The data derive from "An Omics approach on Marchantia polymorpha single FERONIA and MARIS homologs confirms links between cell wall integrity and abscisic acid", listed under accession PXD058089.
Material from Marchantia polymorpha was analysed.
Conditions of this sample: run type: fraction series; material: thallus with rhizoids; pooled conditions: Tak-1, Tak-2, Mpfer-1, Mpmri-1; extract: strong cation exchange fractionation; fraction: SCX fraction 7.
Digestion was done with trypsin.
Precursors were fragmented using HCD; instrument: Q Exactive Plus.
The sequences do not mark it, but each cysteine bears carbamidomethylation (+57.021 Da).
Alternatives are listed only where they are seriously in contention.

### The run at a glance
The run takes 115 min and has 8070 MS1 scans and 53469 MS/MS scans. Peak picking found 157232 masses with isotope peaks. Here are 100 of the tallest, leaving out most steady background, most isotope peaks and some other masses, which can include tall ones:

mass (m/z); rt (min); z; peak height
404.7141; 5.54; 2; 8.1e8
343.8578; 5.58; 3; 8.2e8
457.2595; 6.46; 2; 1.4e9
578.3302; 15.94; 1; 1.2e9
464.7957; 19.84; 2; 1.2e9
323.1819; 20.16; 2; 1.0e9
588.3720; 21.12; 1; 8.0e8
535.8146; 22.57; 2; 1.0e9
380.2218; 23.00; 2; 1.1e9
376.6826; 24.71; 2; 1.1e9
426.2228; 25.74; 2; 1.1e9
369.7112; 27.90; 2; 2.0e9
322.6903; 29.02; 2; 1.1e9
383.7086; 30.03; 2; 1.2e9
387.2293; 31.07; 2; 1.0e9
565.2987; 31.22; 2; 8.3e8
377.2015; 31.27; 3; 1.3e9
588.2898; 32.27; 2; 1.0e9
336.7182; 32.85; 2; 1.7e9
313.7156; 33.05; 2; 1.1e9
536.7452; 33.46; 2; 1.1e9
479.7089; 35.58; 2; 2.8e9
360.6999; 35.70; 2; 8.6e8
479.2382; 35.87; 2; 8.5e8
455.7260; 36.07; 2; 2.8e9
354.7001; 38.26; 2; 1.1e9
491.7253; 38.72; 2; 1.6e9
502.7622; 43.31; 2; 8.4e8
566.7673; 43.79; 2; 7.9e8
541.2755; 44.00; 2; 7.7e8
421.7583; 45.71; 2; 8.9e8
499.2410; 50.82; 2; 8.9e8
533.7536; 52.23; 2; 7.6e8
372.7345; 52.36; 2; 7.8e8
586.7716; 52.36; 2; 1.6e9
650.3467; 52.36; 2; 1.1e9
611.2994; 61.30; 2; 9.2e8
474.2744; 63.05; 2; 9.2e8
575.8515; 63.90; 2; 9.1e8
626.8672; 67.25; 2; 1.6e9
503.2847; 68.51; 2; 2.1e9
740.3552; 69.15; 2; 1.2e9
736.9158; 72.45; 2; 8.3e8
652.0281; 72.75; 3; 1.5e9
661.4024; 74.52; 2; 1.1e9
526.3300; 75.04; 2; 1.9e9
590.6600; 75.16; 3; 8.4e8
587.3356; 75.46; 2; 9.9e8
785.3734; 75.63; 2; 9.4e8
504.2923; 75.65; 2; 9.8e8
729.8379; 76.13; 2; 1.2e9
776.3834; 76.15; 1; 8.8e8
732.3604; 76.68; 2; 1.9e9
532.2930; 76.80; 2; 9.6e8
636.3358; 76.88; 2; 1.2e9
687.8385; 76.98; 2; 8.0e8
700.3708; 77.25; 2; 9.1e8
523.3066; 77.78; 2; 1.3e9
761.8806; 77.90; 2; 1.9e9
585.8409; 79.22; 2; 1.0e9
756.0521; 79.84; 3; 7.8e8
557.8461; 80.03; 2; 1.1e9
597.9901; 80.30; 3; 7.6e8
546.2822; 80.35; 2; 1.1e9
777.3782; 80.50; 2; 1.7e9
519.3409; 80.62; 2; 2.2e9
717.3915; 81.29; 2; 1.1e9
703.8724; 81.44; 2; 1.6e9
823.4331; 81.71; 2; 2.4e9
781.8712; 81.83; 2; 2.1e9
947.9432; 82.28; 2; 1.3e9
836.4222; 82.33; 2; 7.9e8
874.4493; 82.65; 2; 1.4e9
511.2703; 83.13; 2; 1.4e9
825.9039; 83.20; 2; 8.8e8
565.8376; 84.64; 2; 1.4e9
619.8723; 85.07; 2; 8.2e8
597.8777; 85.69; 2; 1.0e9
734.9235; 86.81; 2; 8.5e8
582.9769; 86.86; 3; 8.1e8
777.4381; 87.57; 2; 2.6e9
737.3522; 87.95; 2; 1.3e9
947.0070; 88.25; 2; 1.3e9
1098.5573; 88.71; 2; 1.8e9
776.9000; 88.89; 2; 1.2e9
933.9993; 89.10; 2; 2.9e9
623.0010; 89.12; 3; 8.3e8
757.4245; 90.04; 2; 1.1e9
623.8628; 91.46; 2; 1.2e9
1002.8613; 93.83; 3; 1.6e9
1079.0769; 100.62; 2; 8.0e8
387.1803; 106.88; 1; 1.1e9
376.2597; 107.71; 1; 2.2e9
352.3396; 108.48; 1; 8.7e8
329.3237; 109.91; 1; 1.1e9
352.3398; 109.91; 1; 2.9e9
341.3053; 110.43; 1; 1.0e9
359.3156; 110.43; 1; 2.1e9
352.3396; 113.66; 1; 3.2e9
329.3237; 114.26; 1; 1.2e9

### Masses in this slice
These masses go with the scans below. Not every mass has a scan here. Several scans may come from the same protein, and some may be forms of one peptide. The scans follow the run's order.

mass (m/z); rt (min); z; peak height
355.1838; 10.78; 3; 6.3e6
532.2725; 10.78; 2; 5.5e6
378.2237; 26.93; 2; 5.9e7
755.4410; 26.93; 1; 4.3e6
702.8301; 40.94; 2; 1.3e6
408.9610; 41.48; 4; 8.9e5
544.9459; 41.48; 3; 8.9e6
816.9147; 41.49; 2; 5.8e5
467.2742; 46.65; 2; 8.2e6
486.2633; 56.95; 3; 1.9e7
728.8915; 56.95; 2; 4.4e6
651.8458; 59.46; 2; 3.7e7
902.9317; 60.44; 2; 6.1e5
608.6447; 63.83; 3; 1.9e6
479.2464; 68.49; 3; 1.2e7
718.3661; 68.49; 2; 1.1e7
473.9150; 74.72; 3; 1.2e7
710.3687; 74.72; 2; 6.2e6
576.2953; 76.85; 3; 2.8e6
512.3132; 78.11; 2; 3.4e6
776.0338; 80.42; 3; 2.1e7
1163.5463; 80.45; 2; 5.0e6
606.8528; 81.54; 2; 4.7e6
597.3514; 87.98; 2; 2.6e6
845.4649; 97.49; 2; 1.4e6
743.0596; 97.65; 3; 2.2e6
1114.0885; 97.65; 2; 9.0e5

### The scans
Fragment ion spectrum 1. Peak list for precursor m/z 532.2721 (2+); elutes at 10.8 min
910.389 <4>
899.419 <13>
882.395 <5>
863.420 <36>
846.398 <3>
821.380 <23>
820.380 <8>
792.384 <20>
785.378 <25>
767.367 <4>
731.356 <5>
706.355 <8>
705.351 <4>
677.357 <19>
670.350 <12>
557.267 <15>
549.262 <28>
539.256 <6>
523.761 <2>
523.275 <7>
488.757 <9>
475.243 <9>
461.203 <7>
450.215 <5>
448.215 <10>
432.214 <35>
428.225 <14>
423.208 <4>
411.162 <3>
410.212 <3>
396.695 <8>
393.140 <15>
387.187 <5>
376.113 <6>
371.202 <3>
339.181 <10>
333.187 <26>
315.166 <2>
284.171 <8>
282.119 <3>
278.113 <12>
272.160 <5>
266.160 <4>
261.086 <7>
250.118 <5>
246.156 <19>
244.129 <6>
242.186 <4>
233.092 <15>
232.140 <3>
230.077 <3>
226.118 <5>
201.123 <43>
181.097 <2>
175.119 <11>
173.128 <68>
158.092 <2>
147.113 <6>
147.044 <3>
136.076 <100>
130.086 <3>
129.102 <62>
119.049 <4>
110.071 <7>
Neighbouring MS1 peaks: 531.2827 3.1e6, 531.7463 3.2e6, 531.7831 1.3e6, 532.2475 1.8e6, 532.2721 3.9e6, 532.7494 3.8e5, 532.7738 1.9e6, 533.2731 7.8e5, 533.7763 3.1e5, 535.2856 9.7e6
First choice: SLADKTDTGR (0.99)
Peak identities: 158.092 [y1-NH3], 173.128 [a2], 175.119 [y1], 201.123 [b2], 232.140 [y2], 244.129 [internal-DK], 272.160 [b3], 315.166 [internal-ADK], 333.187 [y3], 339.181 [y6 2+], 387.187 [b4], 396.695 [y7 2+], 423.208 [y8-H2O 2+], 432.214 [y8 2+], 448.215 [y4], 488.757 [y9 2+], 523.761 [precursor-NH3 2+], 549.262 [y5], 677.357 [y6], 731.356 [b7], 792.384 [y7], 846.398 [y8-NH3], 863.420 [y8]
Probably mixed in: YNDLEGSHK, 2+, precursor 531.75. Ions: 147.113 [y1], 278.113 [b2], 284.171 [y2], 371.202 [y3], 393.140 [b3], 428.225 [y4], 557.267 [y5], 670.350 [y6], 785.378 [y7], 899.419 [y8]

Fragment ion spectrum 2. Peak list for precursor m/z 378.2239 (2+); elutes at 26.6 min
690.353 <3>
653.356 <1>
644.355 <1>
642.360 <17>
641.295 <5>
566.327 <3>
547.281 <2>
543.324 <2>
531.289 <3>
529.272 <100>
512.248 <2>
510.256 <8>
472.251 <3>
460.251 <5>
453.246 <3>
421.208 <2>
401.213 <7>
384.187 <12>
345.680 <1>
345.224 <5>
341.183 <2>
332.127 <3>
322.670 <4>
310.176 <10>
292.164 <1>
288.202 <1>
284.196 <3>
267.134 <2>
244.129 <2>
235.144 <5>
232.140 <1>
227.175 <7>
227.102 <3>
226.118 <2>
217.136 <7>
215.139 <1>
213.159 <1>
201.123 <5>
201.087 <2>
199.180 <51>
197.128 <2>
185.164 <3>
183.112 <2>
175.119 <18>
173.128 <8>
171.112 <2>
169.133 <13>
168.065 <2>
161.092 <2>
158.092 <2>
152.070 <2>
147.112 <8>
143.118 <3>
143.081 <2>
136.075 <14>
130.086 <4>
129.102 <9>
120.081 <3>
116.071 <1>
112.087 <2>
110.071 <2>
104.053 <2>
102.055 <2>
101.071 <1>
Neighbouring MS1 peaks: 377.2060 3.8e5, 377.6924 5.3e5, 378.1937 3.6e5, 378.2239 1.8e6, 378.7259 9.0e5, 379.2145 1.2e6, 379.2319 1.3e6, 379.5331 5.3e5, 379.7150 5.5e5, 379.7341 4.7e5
First choice: IIGAPER (0.99)
Peak identities: 102.055 [E immonium], 112.087 [R-NH3 immonium], 143.118 [internal-IG-CO], 158.092 [y1-NH3], 171.112 [internal-IG], 175.119 [y1], 199.180 [a2], 226.118 [internal-GAP], 227.102 [internal-PE], 227.175 [b2], 284.196 [b3], 384.187 [y3-NH3], 401.213 [y3], 472.251 [y4], 512.248 [y5-NH3], 529.272 [y5], 642.360 [y6]

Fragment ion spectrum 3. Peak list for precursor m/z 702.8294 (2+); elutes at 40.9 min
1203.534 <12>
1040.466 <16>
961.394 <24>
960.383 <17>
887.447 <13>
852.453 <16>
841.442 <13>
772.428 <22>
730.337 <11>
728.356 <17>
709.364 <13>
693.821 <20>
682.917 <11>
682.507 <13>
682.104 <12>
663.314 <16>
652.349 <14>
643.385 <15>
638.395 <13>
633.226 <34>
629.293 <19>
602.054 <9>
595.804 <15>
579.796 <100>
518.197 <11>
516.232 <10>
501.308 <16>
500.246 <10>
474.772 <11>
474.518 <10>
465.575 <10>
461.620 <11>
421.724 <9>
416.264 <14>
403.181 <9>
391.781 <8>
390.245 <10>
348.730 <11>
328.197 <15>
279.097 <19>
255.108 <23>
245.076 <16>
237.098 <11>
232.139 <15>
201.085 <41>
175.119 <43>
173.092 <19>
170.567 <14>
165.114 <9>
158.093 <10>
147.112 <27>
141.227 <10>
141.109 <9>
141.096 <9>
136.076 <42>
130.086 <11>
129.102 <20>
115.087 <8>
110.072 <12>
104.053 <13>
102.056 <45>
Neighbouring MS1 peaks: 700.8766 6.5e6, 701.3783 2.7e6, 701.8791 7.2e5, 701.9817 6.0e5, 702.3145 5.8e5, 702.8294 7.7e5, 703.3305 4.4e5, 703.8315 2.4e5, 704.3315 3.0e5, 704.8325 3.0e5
First choice: MDRDDENLALGR (0.99)
Peak identities: 102.056 [E immonium], 104.053 [M immonium], 158.093 [y1-NH3], 175.119 [y1], 232.139 [y2], 328.197 [y3-NH3], 403.181 [b3], 416.264 [y4], 518.197 [b4], 579.796 [y10 2+], 633.226 [b5], 643.385 [y6], 693.821 [precursor-H2O 2+], 772.428 [y7], 887.447 [y8]
Probably mixed in: DREVEESDSSEISHKDEL, 3+, precursor 701.98. Ions: 500.246 [b4], 728.356 [y6], 841.442 [y7], 960.383 [b8]

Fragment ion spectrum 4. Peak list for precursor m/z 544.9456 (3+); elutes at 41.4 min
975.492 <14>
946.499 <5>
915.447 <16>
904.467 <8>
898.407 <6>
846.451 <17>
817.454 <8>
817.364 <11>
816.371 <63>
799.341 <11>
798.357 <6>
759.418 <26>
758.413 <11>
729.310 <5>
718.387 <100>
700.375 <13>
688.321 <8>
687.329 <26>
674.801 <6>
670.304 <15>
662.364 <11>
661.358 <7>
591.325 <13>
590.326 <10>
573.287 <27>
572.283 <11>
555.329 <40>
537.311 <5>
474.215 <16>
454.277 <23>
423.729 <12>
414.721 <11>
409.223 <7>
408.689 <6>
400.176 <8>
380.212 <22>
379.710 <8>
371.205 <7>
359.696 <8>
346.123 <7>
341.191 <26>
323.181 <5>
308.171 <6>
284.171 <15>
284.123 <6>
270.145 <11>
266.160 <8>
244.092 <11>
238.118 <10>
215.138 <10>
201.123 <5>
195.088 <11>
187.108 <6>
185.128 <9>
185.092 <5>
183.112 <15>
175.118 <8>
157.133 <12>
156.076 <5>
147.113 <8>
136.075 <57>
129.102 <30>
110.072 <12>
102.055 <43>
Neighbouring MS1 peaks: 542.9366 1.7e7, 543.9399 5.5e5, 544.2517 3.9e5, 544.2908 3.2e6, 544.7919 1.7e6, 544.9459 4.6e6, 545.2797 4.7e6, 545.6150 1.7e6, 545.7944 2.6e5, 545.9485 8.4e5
First choice: KTEDVNEVYTLGHK (0.99)
Peak identities: 102.055 [E immonium], 110.072 [H immonium], 129.102 [y1-H2O], 136.075 [Y immonium], 147.113 [y1], 195.088 [internal-GH], 215.138 [internal-TL], 244.092 [internal-NE], 266.160 [y2-H2O], 284.171 [y2], 308.171 [internal-LGH], 323.181 [y3-H2O], 341.191 [y3], 346.123 [internal-TED], 359.696 [y6 2+], 400.176 [b7-NH3 2+], 408.689 [b7 2+], 454.277 [y4], 474.215 [b4], 537.311 [y5-H2O], 555.329 [y5], 573.287 [b5], 670.304 [b6-NH3], 687.329 [b6], 700.375 [y6-H2O], 718.387 [y6], 798.357 [b7-H2O], 799.341 [b7-NH3], 816.371 [b7], 817.454 [y7], 898.407 [b8-NH3], 915.447 [b8], 946.499 [y8]

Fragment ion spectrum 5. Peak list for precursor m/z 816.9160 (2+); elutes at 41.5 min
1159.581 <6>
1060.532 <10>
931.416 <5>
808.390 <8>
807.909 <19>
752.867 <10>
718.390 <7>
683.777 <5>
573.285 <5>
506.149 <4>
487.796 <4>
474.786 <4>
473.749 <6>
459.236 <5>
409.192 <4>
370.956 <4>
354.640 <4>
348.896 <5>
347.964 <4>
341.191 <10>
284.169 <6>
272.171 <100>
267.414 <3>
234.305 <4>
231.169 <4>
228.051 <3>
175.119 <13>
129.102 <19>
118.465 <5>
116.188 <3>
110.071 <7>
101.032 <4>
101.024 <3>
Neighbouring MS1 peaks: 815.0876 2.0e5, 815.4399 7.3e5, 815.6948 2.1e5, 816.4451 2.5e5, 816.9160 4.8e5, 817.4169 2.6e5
The same neutral mass as scan 4, at another charge and at about the same time. The peaks in common include scan 4's b5, y2, y3 and y6.
First choice: KTEDVNEVYTLGHK (0.90)
Peak identities: 110.071 [H immonium], 129.102 [y1-H2O], 284.169 [y2], 341.191 [y3], 473.749 [y8 2+], 573.285 [b5], 718.390 [y6], 752.867 [y13 2+], 807.909 [precursor-H2O 2+], 808.390 [precursor-NH3 2+], 1060.532 [y9]

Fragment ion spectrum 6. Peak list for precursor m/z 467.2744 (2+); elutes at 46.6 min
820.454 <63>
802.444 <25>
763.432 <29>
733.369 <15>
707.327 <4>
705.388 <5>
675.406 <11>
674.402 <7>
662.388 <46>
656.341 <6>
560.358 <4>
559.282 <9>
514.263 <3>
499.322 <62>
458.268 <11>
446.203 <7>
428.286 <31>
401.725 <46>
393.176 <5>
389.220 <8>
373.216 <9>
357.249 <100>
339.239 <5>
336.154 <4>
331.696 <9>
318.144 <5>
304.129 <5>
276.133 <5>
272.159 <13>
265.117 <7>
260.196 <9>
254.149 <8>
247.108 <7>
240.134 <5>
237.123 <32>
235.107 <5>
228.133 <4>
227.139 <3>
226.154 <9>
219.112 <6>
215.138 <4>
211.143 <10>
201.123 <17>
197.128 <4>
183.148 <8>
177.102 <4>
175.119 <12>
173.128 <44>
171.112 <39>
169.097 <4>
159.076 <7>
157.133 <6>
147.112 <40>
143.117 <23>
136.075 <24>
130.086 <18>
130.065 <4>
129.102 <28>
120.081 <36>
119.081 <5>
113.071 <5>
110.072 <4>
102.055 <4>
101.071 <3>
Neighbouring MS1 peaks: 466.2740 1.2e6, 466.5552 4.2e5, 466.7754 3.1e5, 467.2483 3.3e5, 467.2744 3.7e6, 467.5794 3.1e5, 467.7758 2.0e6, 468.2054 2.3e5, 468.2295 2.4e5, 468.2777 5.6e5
First choice: LGTYAAPLK (0.99)
Peak identities: 129.102 [y1-H2O], 130.086 [y1-NH3], 136.075 [Y immonium], 143.117 [a2], 147.112 [y1], 159.076 [internal-GT], 169.097 [internal-AP], 171.112 [b2], 183.148 [internal-PL-CO], 211.143 [internal-PL], 235.107 [internal-YA], 237.123 [internal-TY-CO], 240.134 [internal-AAP], 247.108 [internal-TY-H2O], 254.149 [b3-H2O], 260.196 [y2], 265.117 [internal-TY], 272.159 [b3], 318.144 [internal-TYA-H2O], 331.696 [y6 2+], 336.154 [internal-TYA], 339.239 [y3-H2O], 357.249 [y3], 373.216 [y7-H2O 2+], 393.176 [internal-GTYA], 401.725 [y8-H2O 2+], 428.286 [y4], 458.268 [precursor-H2O 2+], 499.322 [y5], 559.282 [b6-H2O], 656.341 [b7-H2O], 662.388 [y6], 763.432 [y7], 802.444 [y8-H2O], 820.454 [y8]

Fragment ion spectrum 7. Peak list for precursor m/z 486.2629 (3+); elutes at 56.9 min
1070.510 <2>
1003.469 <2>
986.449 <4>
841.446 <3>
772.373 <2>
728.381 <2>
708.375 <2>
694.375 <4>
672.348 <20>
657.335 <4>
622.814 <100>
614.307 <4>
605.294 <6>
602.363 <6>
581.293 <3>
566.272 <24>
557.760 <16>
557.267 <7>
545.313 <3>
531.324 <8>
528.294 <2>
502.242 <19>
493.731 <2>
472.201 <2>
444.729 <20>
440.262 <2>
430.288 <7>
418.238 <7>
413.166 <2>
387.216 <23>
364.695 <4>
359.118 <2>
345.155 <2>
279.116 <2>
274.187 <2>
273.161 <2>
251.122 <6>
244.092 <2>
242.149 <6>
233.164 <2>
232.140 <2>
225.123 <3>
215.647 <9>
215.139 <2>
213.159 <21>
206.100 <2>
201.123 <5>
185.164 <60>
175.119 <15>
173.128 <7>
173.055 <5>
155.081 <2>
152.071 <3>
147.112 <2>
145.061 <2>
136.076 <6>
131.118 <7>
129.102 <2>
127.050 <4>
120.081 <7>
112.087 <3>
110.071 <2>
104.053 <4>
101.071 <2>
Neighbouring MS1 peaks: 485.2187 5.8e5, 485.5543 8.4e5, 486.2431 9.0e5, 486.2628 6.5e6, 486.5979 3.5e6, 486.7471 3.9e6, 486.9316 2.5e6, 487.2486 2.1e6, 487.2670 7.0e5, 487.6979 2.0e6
First choice: LVLQDDVEDVRR (0.99)
Peak identities: 101.071 [Q immonium], 112.087 [R-NH3 immonium], 175.119 [y1], 185.164 [a2], 213.159 [b2], 215.647 [y3 2+], 242.149 [internal-LQ], 244.092 [internal-QD], 273.161 [y4 2+], 359.118 [internal-QDD], 387.216 [y6 2+], 430.288 [y3], 444.729 [y7 2+], 472.201 [internal-LQDD], 493.731 [y8-NH3 2+], 502.242 [y8 2+], 545.313 [y4], 557.267 [y9-H2O 2+], 557.760 [y9-NH3 2+], 566.272 [y9 2+], 614.307 [y10-NH3 2+], 622.814 [y10 2+], 657.335 [y5-NH3], 672.348 [y11 2+], 986.449 [y8-NH3], 1003.469 [y8]

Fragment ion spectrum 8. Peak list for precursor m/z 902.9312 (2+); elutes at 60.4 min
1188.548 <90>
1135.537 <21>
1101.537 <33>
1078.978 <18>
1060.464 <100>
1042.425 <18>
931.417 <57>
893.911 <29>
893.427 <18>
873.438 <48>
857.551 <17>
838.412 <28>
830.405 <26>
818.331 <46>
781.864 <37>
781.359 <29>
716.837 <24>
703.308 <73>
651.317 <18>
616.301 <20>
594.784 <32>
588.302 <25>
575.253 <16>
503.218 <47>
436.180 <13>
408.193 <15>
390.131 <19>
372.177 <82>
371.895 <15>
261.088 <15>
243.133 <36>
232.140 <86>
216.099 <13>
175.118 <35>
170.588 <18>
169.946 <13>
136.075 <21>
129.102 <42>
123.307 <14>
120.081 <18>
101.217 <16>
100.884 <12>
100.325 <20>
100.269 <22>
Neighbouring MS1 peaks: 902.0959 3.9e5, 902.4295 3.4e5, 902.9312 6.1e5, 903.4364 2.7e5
First choice: IEEMLKEIDQNNDGR selected as M+1 (0.99)
Peak identities: 175.118 [y1], 232.140 [y2], 243.133 [b2], 261.088 [internal-EM], 372.177 [b3], 390.131 [internal-EEM], 503.218 [b4], 575.253 [y5], 588.302 [a5], 594.784 [y10 2+], 616.301 [b5], 651.317 [y11 2+], 703.308 [y6], 716.837 [y12 2+], 781.359 [y13 2+], 781.864 [y13 2+ 13C], 818.331 [y7], 873.438 [b7], 893.427 [precursor-H2O 2+], 893.911 [precursor-NH3 2+], 931.417 [y8], 1060.464 [y9], 1101.537 [b9], 1188.548 [y10]

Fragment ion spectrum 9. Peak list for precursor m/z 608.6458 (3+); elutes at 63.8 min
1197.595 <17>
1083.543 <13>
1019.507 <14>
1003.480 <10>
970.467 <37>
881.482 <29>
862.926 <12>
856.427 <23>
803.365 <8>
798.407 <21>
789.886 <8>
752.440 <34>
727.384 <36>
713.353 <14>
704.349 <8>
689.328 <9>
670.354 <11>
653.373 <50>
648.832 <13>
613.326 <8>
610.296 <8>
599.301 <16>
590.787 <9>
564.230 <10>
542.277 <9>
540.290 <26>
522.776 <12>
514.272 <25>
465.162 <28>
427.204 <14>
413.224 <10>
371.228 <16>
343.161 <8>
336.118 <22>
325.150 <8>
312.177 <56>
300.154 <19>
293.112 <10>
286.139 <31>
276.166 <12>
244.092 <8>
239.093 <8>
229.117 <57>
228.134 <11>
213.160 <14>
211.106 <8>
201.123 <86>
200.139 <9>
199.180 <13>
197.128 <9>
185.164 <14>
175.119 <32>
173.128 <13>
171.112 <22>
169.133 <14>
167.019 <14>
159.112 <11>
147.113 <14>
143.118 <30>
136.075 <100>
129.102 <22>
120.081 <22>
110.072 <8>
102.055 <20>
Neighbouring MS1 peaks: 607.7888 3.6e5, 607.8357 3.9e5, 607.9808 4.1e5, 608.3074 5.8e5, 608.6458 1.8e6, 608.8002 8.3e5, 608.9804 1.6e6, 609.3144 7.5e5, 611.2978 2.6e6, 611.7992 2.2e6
First choice: VEGIEVNLNEGGVTHTR (0.99)
Peak identities: 102.055 [E immonium], 110.072 [H immonium], 143.118 [internal-GI-CO], 171.112 [internal-GI], 175.119 [y1], 200.139 [internal-NL-CO], 201.123 [a2], 211.106 [b2-H2O], 228.134 [internal-NL], 229.117 [b2], 244.092 [internal-NE], 276.166 [y2], 286.139 [b3], 300.154 [internal-EGI], 325.150 [internal-EVN-H2O], 343.161 [internal-EVN], 413.224 [y3], 514.272 [y4], 542.277 [y10 2+], 590.787 [y11-NH3 2+], 599.301 [y11 2+], 648.832 [y12 2+], 670.354 [y6], 704.349 [y13-H2O 2+], 713.353 [y13 2+], 727.384 [y7], 789.886 [y15-NH3 2+], 798.407 [y15 2+], 856.427 [y8], 862.926 [y16 2+], 970.467 [y9], 1083.543 [y10], 1197.595 [y11]

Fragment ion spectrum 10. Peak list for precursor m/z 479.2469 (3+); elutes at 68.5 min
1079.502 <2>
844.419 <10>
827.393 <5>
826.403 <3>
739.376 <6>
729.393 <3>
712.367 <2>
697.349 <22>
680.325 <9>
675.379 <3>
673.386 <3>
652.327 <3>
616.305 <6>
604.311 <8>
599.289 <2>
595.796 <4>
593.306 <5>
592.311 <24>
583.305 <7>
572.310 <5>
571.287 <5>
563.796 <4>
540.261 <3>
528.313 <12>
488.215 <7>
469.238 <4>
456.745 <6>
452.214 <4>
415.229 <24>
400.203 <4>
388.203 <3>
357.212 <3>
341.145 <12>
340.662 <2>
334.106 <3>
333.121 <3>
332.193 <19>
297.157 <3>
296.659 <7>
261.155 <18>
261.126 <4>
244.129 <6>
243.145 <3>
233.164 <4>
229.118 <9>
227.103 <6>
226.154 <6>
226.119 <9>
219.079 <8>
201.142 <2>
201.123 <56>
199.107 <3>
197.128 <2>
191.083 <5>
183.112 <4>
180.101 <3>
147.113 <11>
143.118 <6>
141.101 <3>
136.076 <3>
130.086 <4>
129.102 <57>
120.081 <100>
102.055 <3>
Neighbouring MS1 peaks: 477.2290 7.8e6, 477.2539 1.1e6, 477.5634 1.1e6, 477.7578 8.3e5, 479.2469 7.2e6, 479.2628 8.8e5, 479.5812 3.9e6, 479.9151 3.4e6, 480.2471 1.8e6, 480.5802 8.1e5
First choice: DLKPENFLM(+15.99)ANK (0.99)
Peak identities: 102.055 [E immonium], 120.081 [F immonium], 129.102 [y1-H2O], 130.086 [y1-NH3], 147.113 [y1], 191.083 [internal-M(+15.99)A-CO], 199.107 [internal-PE-CO], 201.123 [a2], 219.079 [internal-M(+15.99)A], 226.154 [internal-KP], 227.103 [internal-PE], 229.118 [b2], 243.145 [y2-H2O], 244.129 [y2-NH3], 261.126 [internal-LM(+15.99)], 261.155 [y2], 296.659 [y5 2+], 332.193 [y3], 333.121 [internal-M(+15.99)AN], 340.662 [b6-NH3 2+], 341.145 [internal-PEN], 357.212 [b3], 415.229 [y4-CH4SO], 469.238 [internal-KPEN], 488.215 [internal-PENF], 528.313 [y5-CH4SO], 540.261 [y9 2+], 572.310 [y10-CH4SO 2+], 583.305 [b5], 592.311 [y5], 595.796 [y10-NH3 2+], 604.311 [y10 2+], 675.379 [y6-CH4SO], 680.325 [b6-NH3], 697.349 [b6], 739.376 [y6], 826.403 [b7-H2O], 827.393 [b7-NH3], 844.419 [b7]

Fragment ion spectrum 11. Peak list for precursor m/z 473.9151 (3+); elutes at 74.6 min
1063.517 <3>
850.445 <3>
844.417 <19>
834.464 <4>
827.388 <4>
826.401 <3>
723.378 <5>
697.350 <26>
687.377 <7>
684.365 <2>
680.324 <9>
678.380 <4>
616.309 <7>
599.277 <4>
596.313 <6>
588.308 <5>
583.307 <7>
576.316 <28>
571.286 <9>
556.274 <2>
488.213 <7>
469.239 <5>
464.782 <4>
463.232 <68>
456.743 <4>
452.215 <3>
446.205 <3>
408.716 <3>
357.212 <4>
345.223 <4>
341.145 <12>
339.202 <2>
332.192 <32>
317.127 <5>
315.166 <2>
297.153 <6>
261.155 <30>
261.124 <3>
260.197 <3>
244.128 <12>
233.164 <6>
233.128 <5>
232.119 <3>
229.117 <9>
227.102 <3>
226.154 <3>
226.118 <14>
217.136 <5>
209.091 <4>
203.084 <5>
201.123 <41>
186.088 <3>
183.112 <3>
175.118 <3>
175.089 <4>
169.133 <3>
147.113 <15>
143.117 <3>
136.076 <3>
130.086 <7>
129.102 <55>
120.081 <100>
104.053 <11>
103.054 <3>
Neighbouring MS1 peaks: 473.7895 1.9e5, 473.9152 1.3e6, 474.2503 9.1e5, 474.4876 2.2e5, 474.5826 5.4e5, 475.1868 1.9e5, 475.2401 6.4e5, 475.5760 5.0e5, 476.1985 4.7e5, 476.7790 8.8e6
Relative to scan 10, this peptide measures about 16.00 Da lighter. The peaks in common include scan 10's b2, b3, b5, b6, b7, y1, y2 and y3. Shifted by that mass, divided by the ion's charge: scan 10's y5 to 576.316, y6 to 723.378, y10 2+ to 596.313.
First choice: DLKPENFLMANK (0.99)
Peak identities: 104.053 [M immonium], 120.081 [F immonium], 129.102 [y1-H2O], 130.086 [y1-NH3], 147.113 [y1], 175.089 [internal-MA-CO], 186.088 [internal-AN], 201.123 [a2], 203.084 [internal-MA], 209.091 [internal-PE-H2O], 226.154 [internal-KP], 227.102 [internal-PE], 229.117 [b2], 232.119 [y4 2+], 244.128 [y2-NH3], 261.155 [y2], 315.166 [y3-NH3], 317.127 [internal-MAN], 332.192 [y3], 339.202 [b3-H2O], 341.145 [internal-PEN], 357.212 [b3], 446.205 [y4-NH3], 463.232 [y4], 469.239 [internal-KPEN], 488.213 [internal-PENF], 571.286 [b10-H2O 2+], 576.316 [y5], 583.307 [b5], 596.313 [y10 2+], 680.324 [b6-NH3], 697.350 [b6], 723.378 [y6], 826.401 [b7-H2O], 827.388 [b7-NH3], 844.417 [b7], 1063.517 [y9]

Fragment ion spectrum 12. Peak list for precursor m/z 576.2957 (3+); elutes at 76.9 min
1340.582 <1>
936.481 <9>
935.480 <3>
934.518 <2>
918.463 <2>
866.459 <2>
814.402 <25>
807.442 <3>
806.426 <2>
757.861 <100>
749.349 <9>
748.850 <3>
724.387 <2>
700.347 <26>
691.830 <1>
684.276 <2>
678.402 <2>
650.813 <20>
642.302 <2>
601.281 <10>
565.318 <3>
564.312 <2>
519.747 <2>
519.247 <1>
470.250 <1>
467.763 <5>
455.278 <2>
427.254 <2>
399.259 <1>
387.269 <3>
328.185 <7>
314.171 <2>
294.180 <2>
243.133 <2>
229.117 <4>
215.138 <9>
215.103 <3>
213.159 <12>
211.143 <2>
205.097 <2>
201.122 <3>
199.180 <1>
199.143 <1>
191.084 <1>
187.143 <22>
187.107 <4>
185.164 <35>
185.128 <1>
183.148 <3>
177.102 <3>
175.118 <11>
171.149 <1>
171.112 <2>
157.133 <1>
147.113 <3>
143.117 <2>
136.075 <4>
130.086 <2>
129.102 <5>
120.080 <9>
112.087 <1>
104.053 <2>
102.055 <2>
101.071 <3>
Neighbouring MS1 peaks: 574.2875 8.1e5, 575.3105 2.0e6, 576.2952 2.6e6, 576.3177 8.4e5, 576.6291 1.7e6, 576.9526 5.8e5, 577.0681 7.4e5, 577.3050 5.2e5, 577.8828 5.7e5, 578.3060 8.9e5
First choice: VIDNMLQHLKDASDK (0.30)
Peak identities: 101.071 [Q immonium], 104.053 [M immonium], 129.102 [y1-H2O], 130.086 [y1-NH3], 147.113 [y1], 185.164 [a2], 201.122 [internal-ID-CO], 213.159 [b2], 229.117 [internal-ID], 328.185 [b3], 691.830 [y12-NH3 2+], 700.347 [y12 2+], 748.850 [y13-H2O 2+], 749.349 [y13-NH3 2+], 757.861 [y13 2+], 814.402 [b7]

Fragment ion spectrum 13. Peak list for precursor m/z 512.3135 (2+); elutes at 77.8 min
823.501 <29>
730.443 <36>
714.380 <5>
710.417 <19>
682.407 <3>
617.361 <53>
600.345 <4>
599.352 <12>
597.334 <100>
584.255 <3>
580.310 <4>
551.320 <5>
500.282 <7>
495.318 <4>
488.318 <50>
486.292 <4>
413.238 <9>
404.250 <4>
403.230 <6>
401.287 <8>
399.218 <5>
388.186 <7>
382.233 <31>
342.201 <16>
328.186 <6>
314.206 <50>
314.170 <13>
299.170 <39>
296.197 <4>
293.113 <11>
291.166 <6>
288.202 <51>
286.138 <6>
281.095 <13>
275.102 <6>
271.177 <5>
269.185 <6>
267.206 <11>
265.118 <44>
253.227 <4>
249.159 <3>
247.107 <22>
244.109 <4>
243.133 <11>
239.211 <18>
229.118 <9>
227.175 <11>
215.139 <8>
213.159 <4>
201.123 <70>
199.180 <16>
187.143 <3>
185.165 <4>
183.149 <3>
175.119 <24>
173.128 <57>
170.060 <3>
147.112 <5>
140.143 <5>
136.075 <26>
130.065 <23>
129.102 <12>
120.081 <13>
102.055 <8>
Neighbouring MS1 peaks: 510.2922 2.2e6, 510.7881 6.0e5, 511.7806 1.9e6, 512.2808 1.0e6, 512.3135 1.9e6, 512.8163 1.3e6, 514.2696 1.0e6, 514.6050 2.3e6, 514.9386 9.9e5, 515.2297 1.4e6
First choice: SILLPPDLR (0.99)
Peak identities: 173.128 [a2], 175.119 [y1], 199.180 [internal-IL-CO], 201.123 [b2], 227.175 [internal-IL], 229.118 [internal-DL], 271.177 [y2-NH3], 288.202 [y2], 296.197 [b3-H2O], 299.170 [y5 2+], 314.206 [b3], 403.230 [y3], 500.282 [y4], 580.310 [y5-NH3], 597.334 [y5], 710.417 [y6], 823.501 [y7]

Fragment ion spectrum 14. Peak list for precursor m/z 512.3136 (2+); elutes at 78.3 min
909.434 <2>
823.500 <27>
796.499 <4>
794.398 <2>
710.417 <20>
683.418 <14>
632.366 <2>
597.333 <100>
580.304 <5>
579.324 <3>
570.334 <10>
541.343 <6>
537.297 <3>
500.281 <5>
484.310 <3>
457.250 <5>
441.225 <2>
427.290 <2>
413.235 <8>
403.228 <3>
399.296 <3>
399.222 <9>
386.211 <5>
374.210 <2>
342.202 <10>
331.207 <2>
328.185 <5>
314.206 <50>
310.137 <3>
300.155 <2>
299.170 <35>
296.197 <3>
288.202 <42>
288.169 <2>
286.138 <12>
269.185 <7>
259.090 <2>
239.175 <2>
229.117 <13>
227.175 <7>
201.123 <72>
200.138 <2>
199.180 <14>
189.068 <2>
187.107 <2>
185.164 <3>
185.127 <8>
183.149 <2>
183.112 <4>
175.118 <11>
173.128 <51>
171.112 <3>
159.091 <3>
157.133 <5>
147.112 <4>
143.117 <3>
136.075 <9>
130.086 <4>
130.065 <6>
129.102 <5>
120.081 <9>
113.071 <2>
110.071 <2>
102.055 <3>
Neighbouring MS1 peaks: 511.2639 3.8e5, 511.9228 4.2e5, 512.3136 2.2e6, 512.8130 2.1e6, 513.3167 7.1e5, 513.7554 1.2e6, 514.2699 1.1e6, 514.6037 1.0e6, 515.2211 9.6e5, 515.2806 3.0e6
The same precursor as scan 13. Shared peaks include scan 13's y1, y2, y3, y4, y5, y5 2+, y6 and y7.
First choice: SILLPPDLR (0.99)
Peak identities: 173.128 [a2], 175.118 [y1], 183.112 [b2-H2O], 199.180 [internal-IL-CO], 201.123 [b2], 227.175 [internal-IL], 229.117 [internal-DL], 288.202 [y2], 296.197 [b3-H2O], 299.170 [y5 2+], 310.137 [internal-PPD], 314.206 [b3], 399.296 [a4], 403.228 [y3], 427.290 [b4], 500.281 [y4], 579.324 [y5-H2O], 580.304 [y5-NH3], 597.333 [y5], 710.417 [y6], 823.500 [y7]

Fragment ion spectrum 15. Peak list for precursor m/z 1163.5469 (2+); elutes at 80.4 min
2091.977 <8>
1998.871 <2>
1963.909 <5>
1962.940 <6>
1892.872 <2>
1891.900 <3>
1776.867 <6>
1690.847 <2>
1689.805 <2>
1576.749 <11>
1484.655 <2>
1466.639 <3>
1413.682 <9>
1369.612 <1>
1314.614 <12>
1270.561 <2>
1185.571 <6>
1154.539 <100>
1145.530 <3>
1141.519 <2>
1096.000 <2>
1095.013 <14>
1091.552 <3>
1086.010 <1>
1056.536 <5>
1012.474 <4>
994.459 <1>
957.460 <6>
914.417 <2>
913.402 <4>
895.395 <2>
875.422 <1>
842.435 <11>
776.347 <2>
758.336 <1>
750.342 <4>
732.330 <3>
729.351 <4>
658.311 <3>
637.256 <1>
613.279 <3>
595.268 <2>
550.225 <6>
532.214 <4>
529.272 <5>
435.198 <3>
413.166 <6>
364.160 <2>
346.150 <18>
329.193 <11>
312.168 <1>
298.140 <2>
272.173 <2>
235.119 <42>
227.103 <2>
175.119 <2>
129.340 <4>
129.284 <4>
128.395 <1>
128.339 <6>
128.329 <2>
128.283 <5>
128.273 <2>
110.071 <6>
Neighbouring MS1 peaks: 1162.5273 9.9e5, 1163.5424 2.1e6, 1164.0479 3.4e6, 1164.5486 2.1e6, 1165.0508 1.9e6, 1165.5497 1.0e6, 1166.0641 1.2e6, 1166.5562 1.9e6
First choice: HPEADSLYVEEVDLAEAEGPR (0.99)
Peak identities: 110.071 [H immonium], 175.119 [y1], 227.103 [internal-PE], 235.119 [b2], 272.173 [y2], 298.140 [internal-PEA], 312.168 [y3-NH3], 329.193 [y3], 346.150 [b3-H2O], 364.160 [b3], 413.166 [internal-PEAD], 435.198 [b4], 529.272 [y5], 532.214 [b5-H2O], 550.225 [b5], 613.279 [internal-PEADSL], 637.256 [b6], 658.311 [y6], 729.351 [y7], 732.330 [b7-H2O], 750.342 [b7], 842.435 [y8], 895.395 [b8-H2O], 913.402 [b8], 957.460 [y9], 994.459 [b9-H2O], 1012.474 [b9], 1056.536 [y10], 1086.010 [y20-H2O 2+], 1095.013 [y20 2+], 1141.519 [b10], 1154.539 [precursor-H2O 2+], 1185.571 [y11], 1270.561 [b11], 1314.614 [y12], 1369.612 [b12], 1413.682 [y13], 1466.639 [b13-H2O], 1484.655 [b13], 1576.749 [y14], 1776.867 [y16], 1891.900 [y17], 1962.940 [y18], 2091.977 [y19]

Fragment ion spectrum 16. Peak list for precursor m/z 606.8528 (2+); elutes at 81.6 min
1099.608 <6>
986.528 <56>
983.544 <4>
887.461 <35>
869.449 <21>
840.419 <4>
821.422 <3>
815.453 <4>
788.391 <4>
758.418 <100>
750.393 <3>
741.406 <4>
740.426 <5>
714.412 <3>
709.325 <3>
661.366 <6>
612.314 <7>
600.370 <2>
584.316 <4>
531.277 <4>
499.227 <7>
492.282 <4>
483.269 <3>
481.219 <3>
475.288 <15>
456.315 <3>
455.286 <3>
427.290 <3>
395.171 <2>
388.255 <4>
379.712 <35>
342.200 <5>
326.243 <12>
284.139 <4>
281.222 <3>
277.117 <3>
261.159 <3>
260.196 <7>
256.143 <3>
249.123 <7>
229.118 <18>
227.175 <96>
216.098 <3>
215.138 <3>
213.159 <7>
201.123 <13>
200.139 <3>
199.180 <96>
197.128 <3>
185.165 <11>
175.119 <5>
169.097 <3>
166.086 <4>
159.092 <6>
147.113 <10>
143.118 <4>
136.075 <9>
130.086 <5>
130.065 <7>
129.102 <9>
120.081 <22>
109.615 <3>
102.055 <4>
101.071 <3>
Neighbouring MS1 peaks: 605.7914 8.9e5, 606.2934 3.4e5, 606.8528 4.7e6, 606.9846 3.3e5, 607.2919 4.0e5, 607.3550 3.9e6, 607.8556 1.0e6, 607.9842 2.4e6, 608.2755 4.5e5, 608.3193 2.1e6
First choice: LLVEPWSQLK (0.99)
Peak identities: 101.071 [Q immonium], 102.055 [E immonium], 129.102 [y1-H2O], 130.086 [y1-NH3], 147.113 [y1], 159.092 [W immonium], 185.165 [internal-LV-CO], 199.180 [a2], 201.123 [internal-VE-CO], 213.159 [internal-LV], 216.098 [internal-SQ], 227.175 [b2], 229.118 [internal-VE], 256.143 [internal-PW-CO], 260.196 [y2], 284.139 [internal-PW], 326.243 [b3], 342.200 [internal-LVE], 379.712 [y6 2+], 388.255 [y3], 427.290 [a4], 455.286 [b4], 475.288 [y4], 499.227 [internal-PWSQ], 612.314 [internal-PWSQL], 661.366 [y5], 758.418 [y6], 869.449 [y7-H2O], 887.461 [y7], 986.528 [y8], 1099.608 [y9]

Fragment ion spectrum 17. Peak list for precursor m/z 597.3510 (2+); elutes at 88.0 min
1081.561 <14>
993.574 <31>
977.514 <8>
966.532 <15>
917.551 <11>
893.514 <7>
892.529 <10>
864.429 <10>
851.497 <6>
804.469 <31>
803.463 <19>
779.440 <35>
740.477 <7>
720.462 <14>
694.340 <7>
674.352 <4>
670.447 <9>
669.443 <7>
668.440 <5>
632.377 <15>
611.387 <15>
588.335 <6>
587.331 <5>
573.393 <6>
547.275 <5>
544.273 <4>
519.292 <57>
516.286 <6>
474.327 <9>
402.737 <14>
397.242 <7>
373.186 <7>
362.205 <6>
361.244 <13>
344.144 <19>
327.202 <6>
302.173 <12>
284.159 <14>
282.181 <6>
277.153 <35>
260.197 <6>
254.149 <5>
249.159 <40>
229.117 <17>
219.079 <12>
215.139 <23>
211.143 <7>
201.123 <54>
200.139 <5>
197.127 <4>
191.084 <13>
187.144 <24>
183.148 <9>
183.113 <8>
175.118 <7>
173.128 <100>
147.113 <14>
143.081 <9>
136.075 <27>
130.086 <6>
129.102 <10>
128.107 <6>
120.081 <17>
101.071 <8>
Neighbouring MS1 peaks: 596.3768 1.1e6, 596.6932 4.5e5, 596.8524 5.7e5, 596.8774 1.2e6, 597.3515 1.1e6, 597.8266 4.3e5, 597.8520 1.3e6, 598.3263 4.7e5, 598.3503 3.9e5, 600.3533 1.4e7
First choice: TVTLFLPGFAK (0.99)
Peak identities: 120.081 [F immonium], 129.102 [y1-H2O], 130.086 [y1-NH3], 147.113 [y1], 173.128 [a2], 183.113 [b2-H2O], 183.148 [internal-LP-CO], 187.144 [internal-TL-CO], 197.127 [internal-TL-H2O], 200.139 [y2-H2O], 201.123 [b2], 211.143 [internal-LP], 215.139 [internal-TL], 284.159 [b3-H2O], 302.173 [b3], 362.205 [internal-TLF], 373.186 [internal-PGFA], 397.242 [b4-H2O], 519.292 [y5], 632.377 [y6], 779.440 [y7], 892.529 [y8], 993.574 [y9]

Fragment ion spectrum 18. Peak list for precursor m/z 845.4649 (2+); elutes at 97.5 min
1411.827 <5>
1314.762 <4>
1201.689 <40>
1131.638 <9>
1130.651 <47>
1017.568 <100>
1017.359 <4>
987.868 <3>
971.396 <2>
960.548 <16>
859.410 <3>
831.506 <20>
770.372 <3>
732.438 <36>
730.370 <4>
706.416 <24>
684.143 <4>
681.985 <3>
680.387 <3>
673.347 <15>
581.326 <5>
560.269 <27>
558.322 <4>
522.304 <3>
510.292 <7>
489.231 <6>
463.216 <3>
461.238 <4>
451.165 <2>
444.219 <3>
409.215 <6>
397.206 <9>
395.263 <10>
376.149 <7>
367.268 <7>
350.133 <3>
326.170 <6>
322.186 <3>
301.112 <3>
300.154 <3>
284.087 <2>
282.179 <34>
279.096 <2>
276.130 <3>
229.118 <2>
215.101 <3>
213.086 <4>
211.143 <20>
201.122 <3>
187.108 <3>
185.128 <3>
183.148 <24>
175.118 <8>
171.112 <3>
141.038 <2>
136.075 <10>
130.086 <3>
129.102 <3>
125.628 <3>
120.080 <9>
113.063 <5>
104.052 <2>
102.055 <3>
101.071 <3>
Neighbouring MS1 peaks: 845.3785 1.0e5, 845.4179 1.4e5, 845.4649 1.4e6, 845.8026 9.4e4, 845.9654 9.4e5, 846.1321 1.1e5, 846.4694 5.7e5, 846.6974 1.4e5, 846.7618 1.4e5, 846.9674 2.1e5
First choice: YDPLALGEVPLLSFR (0.99)
Peak identities: 102.055 [E immonium], 120.080 [F immonium], 136.075 [Y immonium], 171.112 [internal-LG], 175.118 [y1], 183.148 [internal-PL-CO], 185.128 [internal-LA], 201.122 [internal-LS], 211.143 [internal-PL], 213.086 [internal-DP], 229.118 [internal-EV], 279.096 [b2], 282.179 [internal-PLA], 300.154 [internal-LGE], 322.186 [y2], 326.170 [internal-DPL], 376.149 [b3], 395.263 [internal-PLAL], 397.206 [internal-DPLA], 409.215 [y3], 461.238 [a4], 489.231 [b4], 522.304 [y4], 558.322 [internal-PLLSF], 560.269 [b5], 581.326 [internal-PLALGE], 673.347 [b6], 706.416 [y13 2+], 730.370 [b7], 732.438 [y6], 831.506 [y7], 859.410 [b8], 960.548 [y8], 1017.568 [y9], 1130.651 [y10], 1201.689 [y11], 1314.762 [y12], 1411.827 [y13]

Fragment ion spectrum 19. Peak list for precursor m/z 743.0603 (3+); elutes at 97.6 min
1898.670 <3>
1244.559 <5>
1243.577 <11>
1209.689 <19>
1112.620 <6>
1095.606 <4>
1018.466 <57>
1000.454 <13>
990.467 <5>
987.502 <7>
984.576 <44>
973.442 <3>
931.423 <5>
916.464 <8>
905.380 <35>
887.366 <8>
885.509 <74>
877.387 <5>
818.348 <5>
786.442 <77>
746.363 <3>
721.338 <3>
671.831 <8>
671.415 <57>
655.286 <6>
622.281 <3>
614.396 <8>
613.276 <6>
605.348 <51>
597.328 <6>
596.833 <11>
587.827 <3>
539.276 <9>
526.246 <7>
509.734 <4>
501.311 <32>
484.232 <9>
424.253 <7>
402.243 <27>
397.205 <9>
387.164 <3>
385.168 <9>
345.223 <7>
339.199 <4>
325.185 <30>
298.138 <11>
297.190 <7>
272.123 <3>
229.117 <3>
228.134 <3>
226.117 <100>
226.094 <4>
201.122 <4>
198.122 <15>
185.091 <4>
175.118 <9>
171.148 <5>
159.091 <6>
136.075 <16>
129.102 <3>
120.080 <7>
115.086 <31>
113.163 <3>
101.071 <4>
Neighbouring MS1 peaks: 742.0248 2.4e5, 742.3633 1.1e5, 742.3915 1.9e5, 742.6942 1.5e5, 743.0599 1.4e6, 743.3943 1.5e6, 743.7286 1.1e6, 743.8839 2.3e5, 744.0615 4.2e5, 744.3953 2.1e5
First choice: SPAEVEEYLPQVVDGIVGGIR (0.99)
Peak identities: 101.071 [Q immonium], 136.075 [Y immonium], 175.118 [y1], 185.091 [b2], 198.122 [internal-PQ-CO], 201.122 [internal-EV-CO], 226.117 [internal-PQ], 228.134 [a3], 229.117 [internal-EV], 272.123 [internal-VDG], 298.138 [internal-PAE], 325.185 [internal-PQV], 339.199 [internal-LPQ], 345.223 [y3], 385.168 [b4], 397.205 [internal-PAEV], 402.243 [y4], 424.253 [internal-PQVV], 484.232 [b5], 501.311 [y5], 526.246 [internal-PAEVE], 539.276 [internal-PQVVD], 596.833 [y12-NH3 2+], 605.348 [y12 2+], 613.276 [b6], 614.396 [y6], 655.286 [internal-PAEVEE], 671.415 [y7], 786.442 [y8], 877.387 [a8], 885.509 [y9], 887.366 [b8-H2O], 905.380 [b8], 984.576 [y10], 990.467 [a9], 1000.454 [b9-H2O], 1018.466 [b9], 1095.606 [y11-NH3], 1209.689 [y12], 1243.577 [b11]

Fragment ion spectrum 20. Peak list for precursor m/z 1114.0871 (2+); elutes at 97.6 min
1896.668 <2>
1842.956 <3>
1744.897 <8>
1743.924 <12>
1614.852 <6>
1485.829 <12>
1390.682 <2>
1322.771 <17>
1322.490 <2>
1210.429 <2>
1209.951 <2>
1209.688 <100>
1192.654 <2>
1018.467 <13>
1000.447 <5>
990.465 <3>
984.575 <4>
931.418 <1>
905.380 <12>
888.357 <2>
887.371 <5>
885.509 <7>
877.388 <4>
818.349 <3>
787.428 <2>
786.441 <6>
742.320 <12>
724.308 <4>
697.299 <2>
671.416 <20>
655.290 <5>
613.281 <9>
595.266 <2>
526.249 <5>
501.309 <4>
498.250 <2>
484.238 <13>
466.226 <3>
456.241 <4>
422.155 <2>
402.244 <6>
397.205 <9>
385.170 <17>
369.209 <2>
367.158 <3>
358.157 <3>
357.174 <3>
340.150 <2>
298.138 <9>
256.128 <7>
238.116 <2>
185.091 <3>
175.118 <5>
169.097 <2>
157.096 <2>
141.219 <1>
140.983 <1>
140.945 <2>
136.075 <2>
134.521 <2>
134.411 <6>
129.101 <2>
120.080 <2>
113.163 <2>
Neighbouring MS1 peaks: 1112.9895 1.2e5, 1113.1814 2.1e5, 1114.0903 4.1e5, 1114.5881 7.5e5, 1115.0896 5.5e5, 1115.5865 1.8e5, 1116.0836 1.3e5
Same neutral mass as scan 19, at another charge and at about the same time. Recurring here: that scan's y1, y4, y5, y7, y8, y9, y10 and y12.
First choice: SPAEVEEYLPQVVDGIVGGIR (0.99)
Peak identities: 136.075 [Y immonium], 157.096 [a2], 169.097 [internal-PA], 175.118 [y1], 185.091 [b2], 238.116 [b3-H2O], 256.128 [b3], 298.138 [internal-PAE], 340.150 [internal-EVE-H2O], 357.174 [a4], 358.157 [internal-EVE], 367.158 [b4-H2O], 385.170 [b4], 397.205 [internal-PAEV], 402.244 [y4], 422.155 [internal-EEY], 456.241 [a5], 466.226 [b5-H2O], 484.238 [b5], 501.309 [y5], 526.249 [internal-PAEVE], 595.266 [b6-H2O], 613.281 [b6], 655.290 [internal-PAEVEE], 671.416 [y7], 724.308 [b7-H2O], 742.320 [b7], 786.441 [y8], 877.388 [a8], 885.509 [y9], 887.371 [b8-H2O], 905.380 [b8], 984.575 [y10], 990.465 [a9], 1000.447 [b9-H2O], 1018.467 [b9], 1192.654 [y12-NH3], 1209.688 [y12], 1322.771 [y13], 1485.829 [y14], 1743.924 [y16]

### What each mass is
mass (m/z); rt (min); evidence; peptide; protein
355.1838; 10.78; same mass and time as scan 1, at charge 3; SLADKTDTGR; Anion-transporting ATPase-like domain-containing protein (A0AAF6BVI3)
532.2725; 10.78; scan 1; SLADKTDTGR; Anion-transporting ATPase-like domain-containing protein (A0AAF6BVI3)
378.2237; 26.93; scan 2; IIGAPER; Anion-transporting ATPase-like domain-containing protein (A0AAF6BVI3)
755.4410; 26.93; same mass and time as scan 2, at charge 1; IIGAPER; Anion-transporting ATPase-like domain-containing protein (A0AAF6BVI3)
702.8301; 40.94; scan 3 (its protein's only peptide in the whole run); MDRDDENLALGR; Sugar phosphate transporter domain-containing protein (A0A176W2Y5) (rests on one peptide)
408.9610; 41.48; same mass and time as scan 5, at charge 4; KTEDVNEVYTLGHK; non-specific serine/threonine protein kinase (A0A176WDV6)
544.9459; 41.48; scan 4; KTEDVNEVYTLGHK; non-specific serine/threonine protein kinase (A0A176WDV6)
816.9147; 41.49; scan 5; KTEDVNEVYTLGHK; non-specific serine/threonine protein kinase (A0A176WDV6)
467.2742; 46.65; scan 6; LGTYAAPLK; Anion-transporting ATPase-like domain-containing protein (A0AAF6BVI3)
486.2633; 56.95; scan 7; LVLQDDVEDVRR; non-specific serine/threonine protein kinase (A0A176WDV6)
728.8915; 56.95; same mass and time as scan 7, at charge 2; LVLQDDVEDVRR; non-specific serine/threonine protein kinase (A0A176WDV6)
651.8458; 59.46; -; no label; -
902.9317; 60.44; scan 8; IEEMLKEIDQNNDGR selected as M+1; non-specific serine/threonine protein kinase (A0A176WDV6)
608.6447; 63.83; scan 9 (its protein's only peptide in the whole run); VEGIEVNLNEGGVTHTR; Peptidase M50B-like protein (A0AAF6BXJ2) (rests on one peptide)
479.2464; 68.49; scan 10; DLKPENFLM(+15.99)ANK; non-specific serine/threonine protein kinase (A0A176WDV6)
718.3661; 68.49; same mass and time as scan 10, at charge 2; DLKPENFLM(+15.99)ANK; non-specific serine/threonine protein kinase (A0A176WDV6)
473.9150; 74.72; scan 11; DLKPENFLMANK; non-specific serine/threonine protein kinase (A0A176WDV6)
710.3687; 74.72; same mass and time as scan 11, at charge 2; DLKPENFLMANK; non-specific serine/threonine protein kinase (A0A176WDV6)
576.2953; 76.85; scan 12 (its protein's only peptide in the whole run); VIDNMLQHLKDASDK (only a guess); Uncharacterized protein (A0A176WH55), if the peptide is right (rests on one peptide)
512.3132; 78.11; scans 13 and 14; SILLPPDLR; Anion-transporting ATPase-like domain-containing protein (A0AAF6BVI3)
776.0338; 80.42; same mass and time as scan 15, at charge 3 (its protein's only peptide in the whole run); HPEADSLYVEEVDLAEAEGPR; tRNA-binding domain-containing protein (A0A176W313) (rests on one peptide)
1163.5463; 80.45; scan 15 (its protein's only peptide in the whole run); HPEADSLYVEEVDLAEAEGPR; tRNA-binding domain-containing protein (A0A176W313) (rests on one peptide)
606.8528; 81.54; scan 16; LLVEPWSQLK; Anion-transporting ATPase-like domain-containing protein (A0AAF6BVI3)
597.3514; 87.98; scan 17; TVTLFLPGFAK; Anion-transporting ATPase-like domain-containing protein (A0AAF6BVI3)
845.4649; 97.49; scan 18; YDPLALGEVPLLSFR; Anion-transporting ATPase-like domain-containing protein (A0AAF6BVI3)
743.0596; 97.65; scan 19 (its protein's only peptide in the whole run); SPAEVEEYLPQVVDGIVGGIR; GDSL esterase/lipase (A0A176WNY5) (rests on one peptide)
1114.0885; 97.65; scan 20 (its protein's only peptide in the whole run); SPAEVEEYLPQVVDGIVGGIR; GDSL esterase/lipase (A0A176WNY5) (rests on one peptide)

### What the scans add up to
- Scans 1, 2, 6, 13, 14, 16, 17 and 18: 7 peptides of Anion-transporting ATPase-like domain-containing protein (Mp_7g02840, A0AAF6BVI3). These scans cover residues 88-96, 110-119, 192-198, 208-217, 318-332, 370-380 and 404-412 of its 432 residues.
- Scans 4, 5, 7, 8, 10 and 11: 4 peptides of non-specific serine/threonine protein kinase (AXG93_725s1170, A0A176WDV6). These scans cover residues 25-38, 69-80, 157-168 and 445-459 of its 476 residues.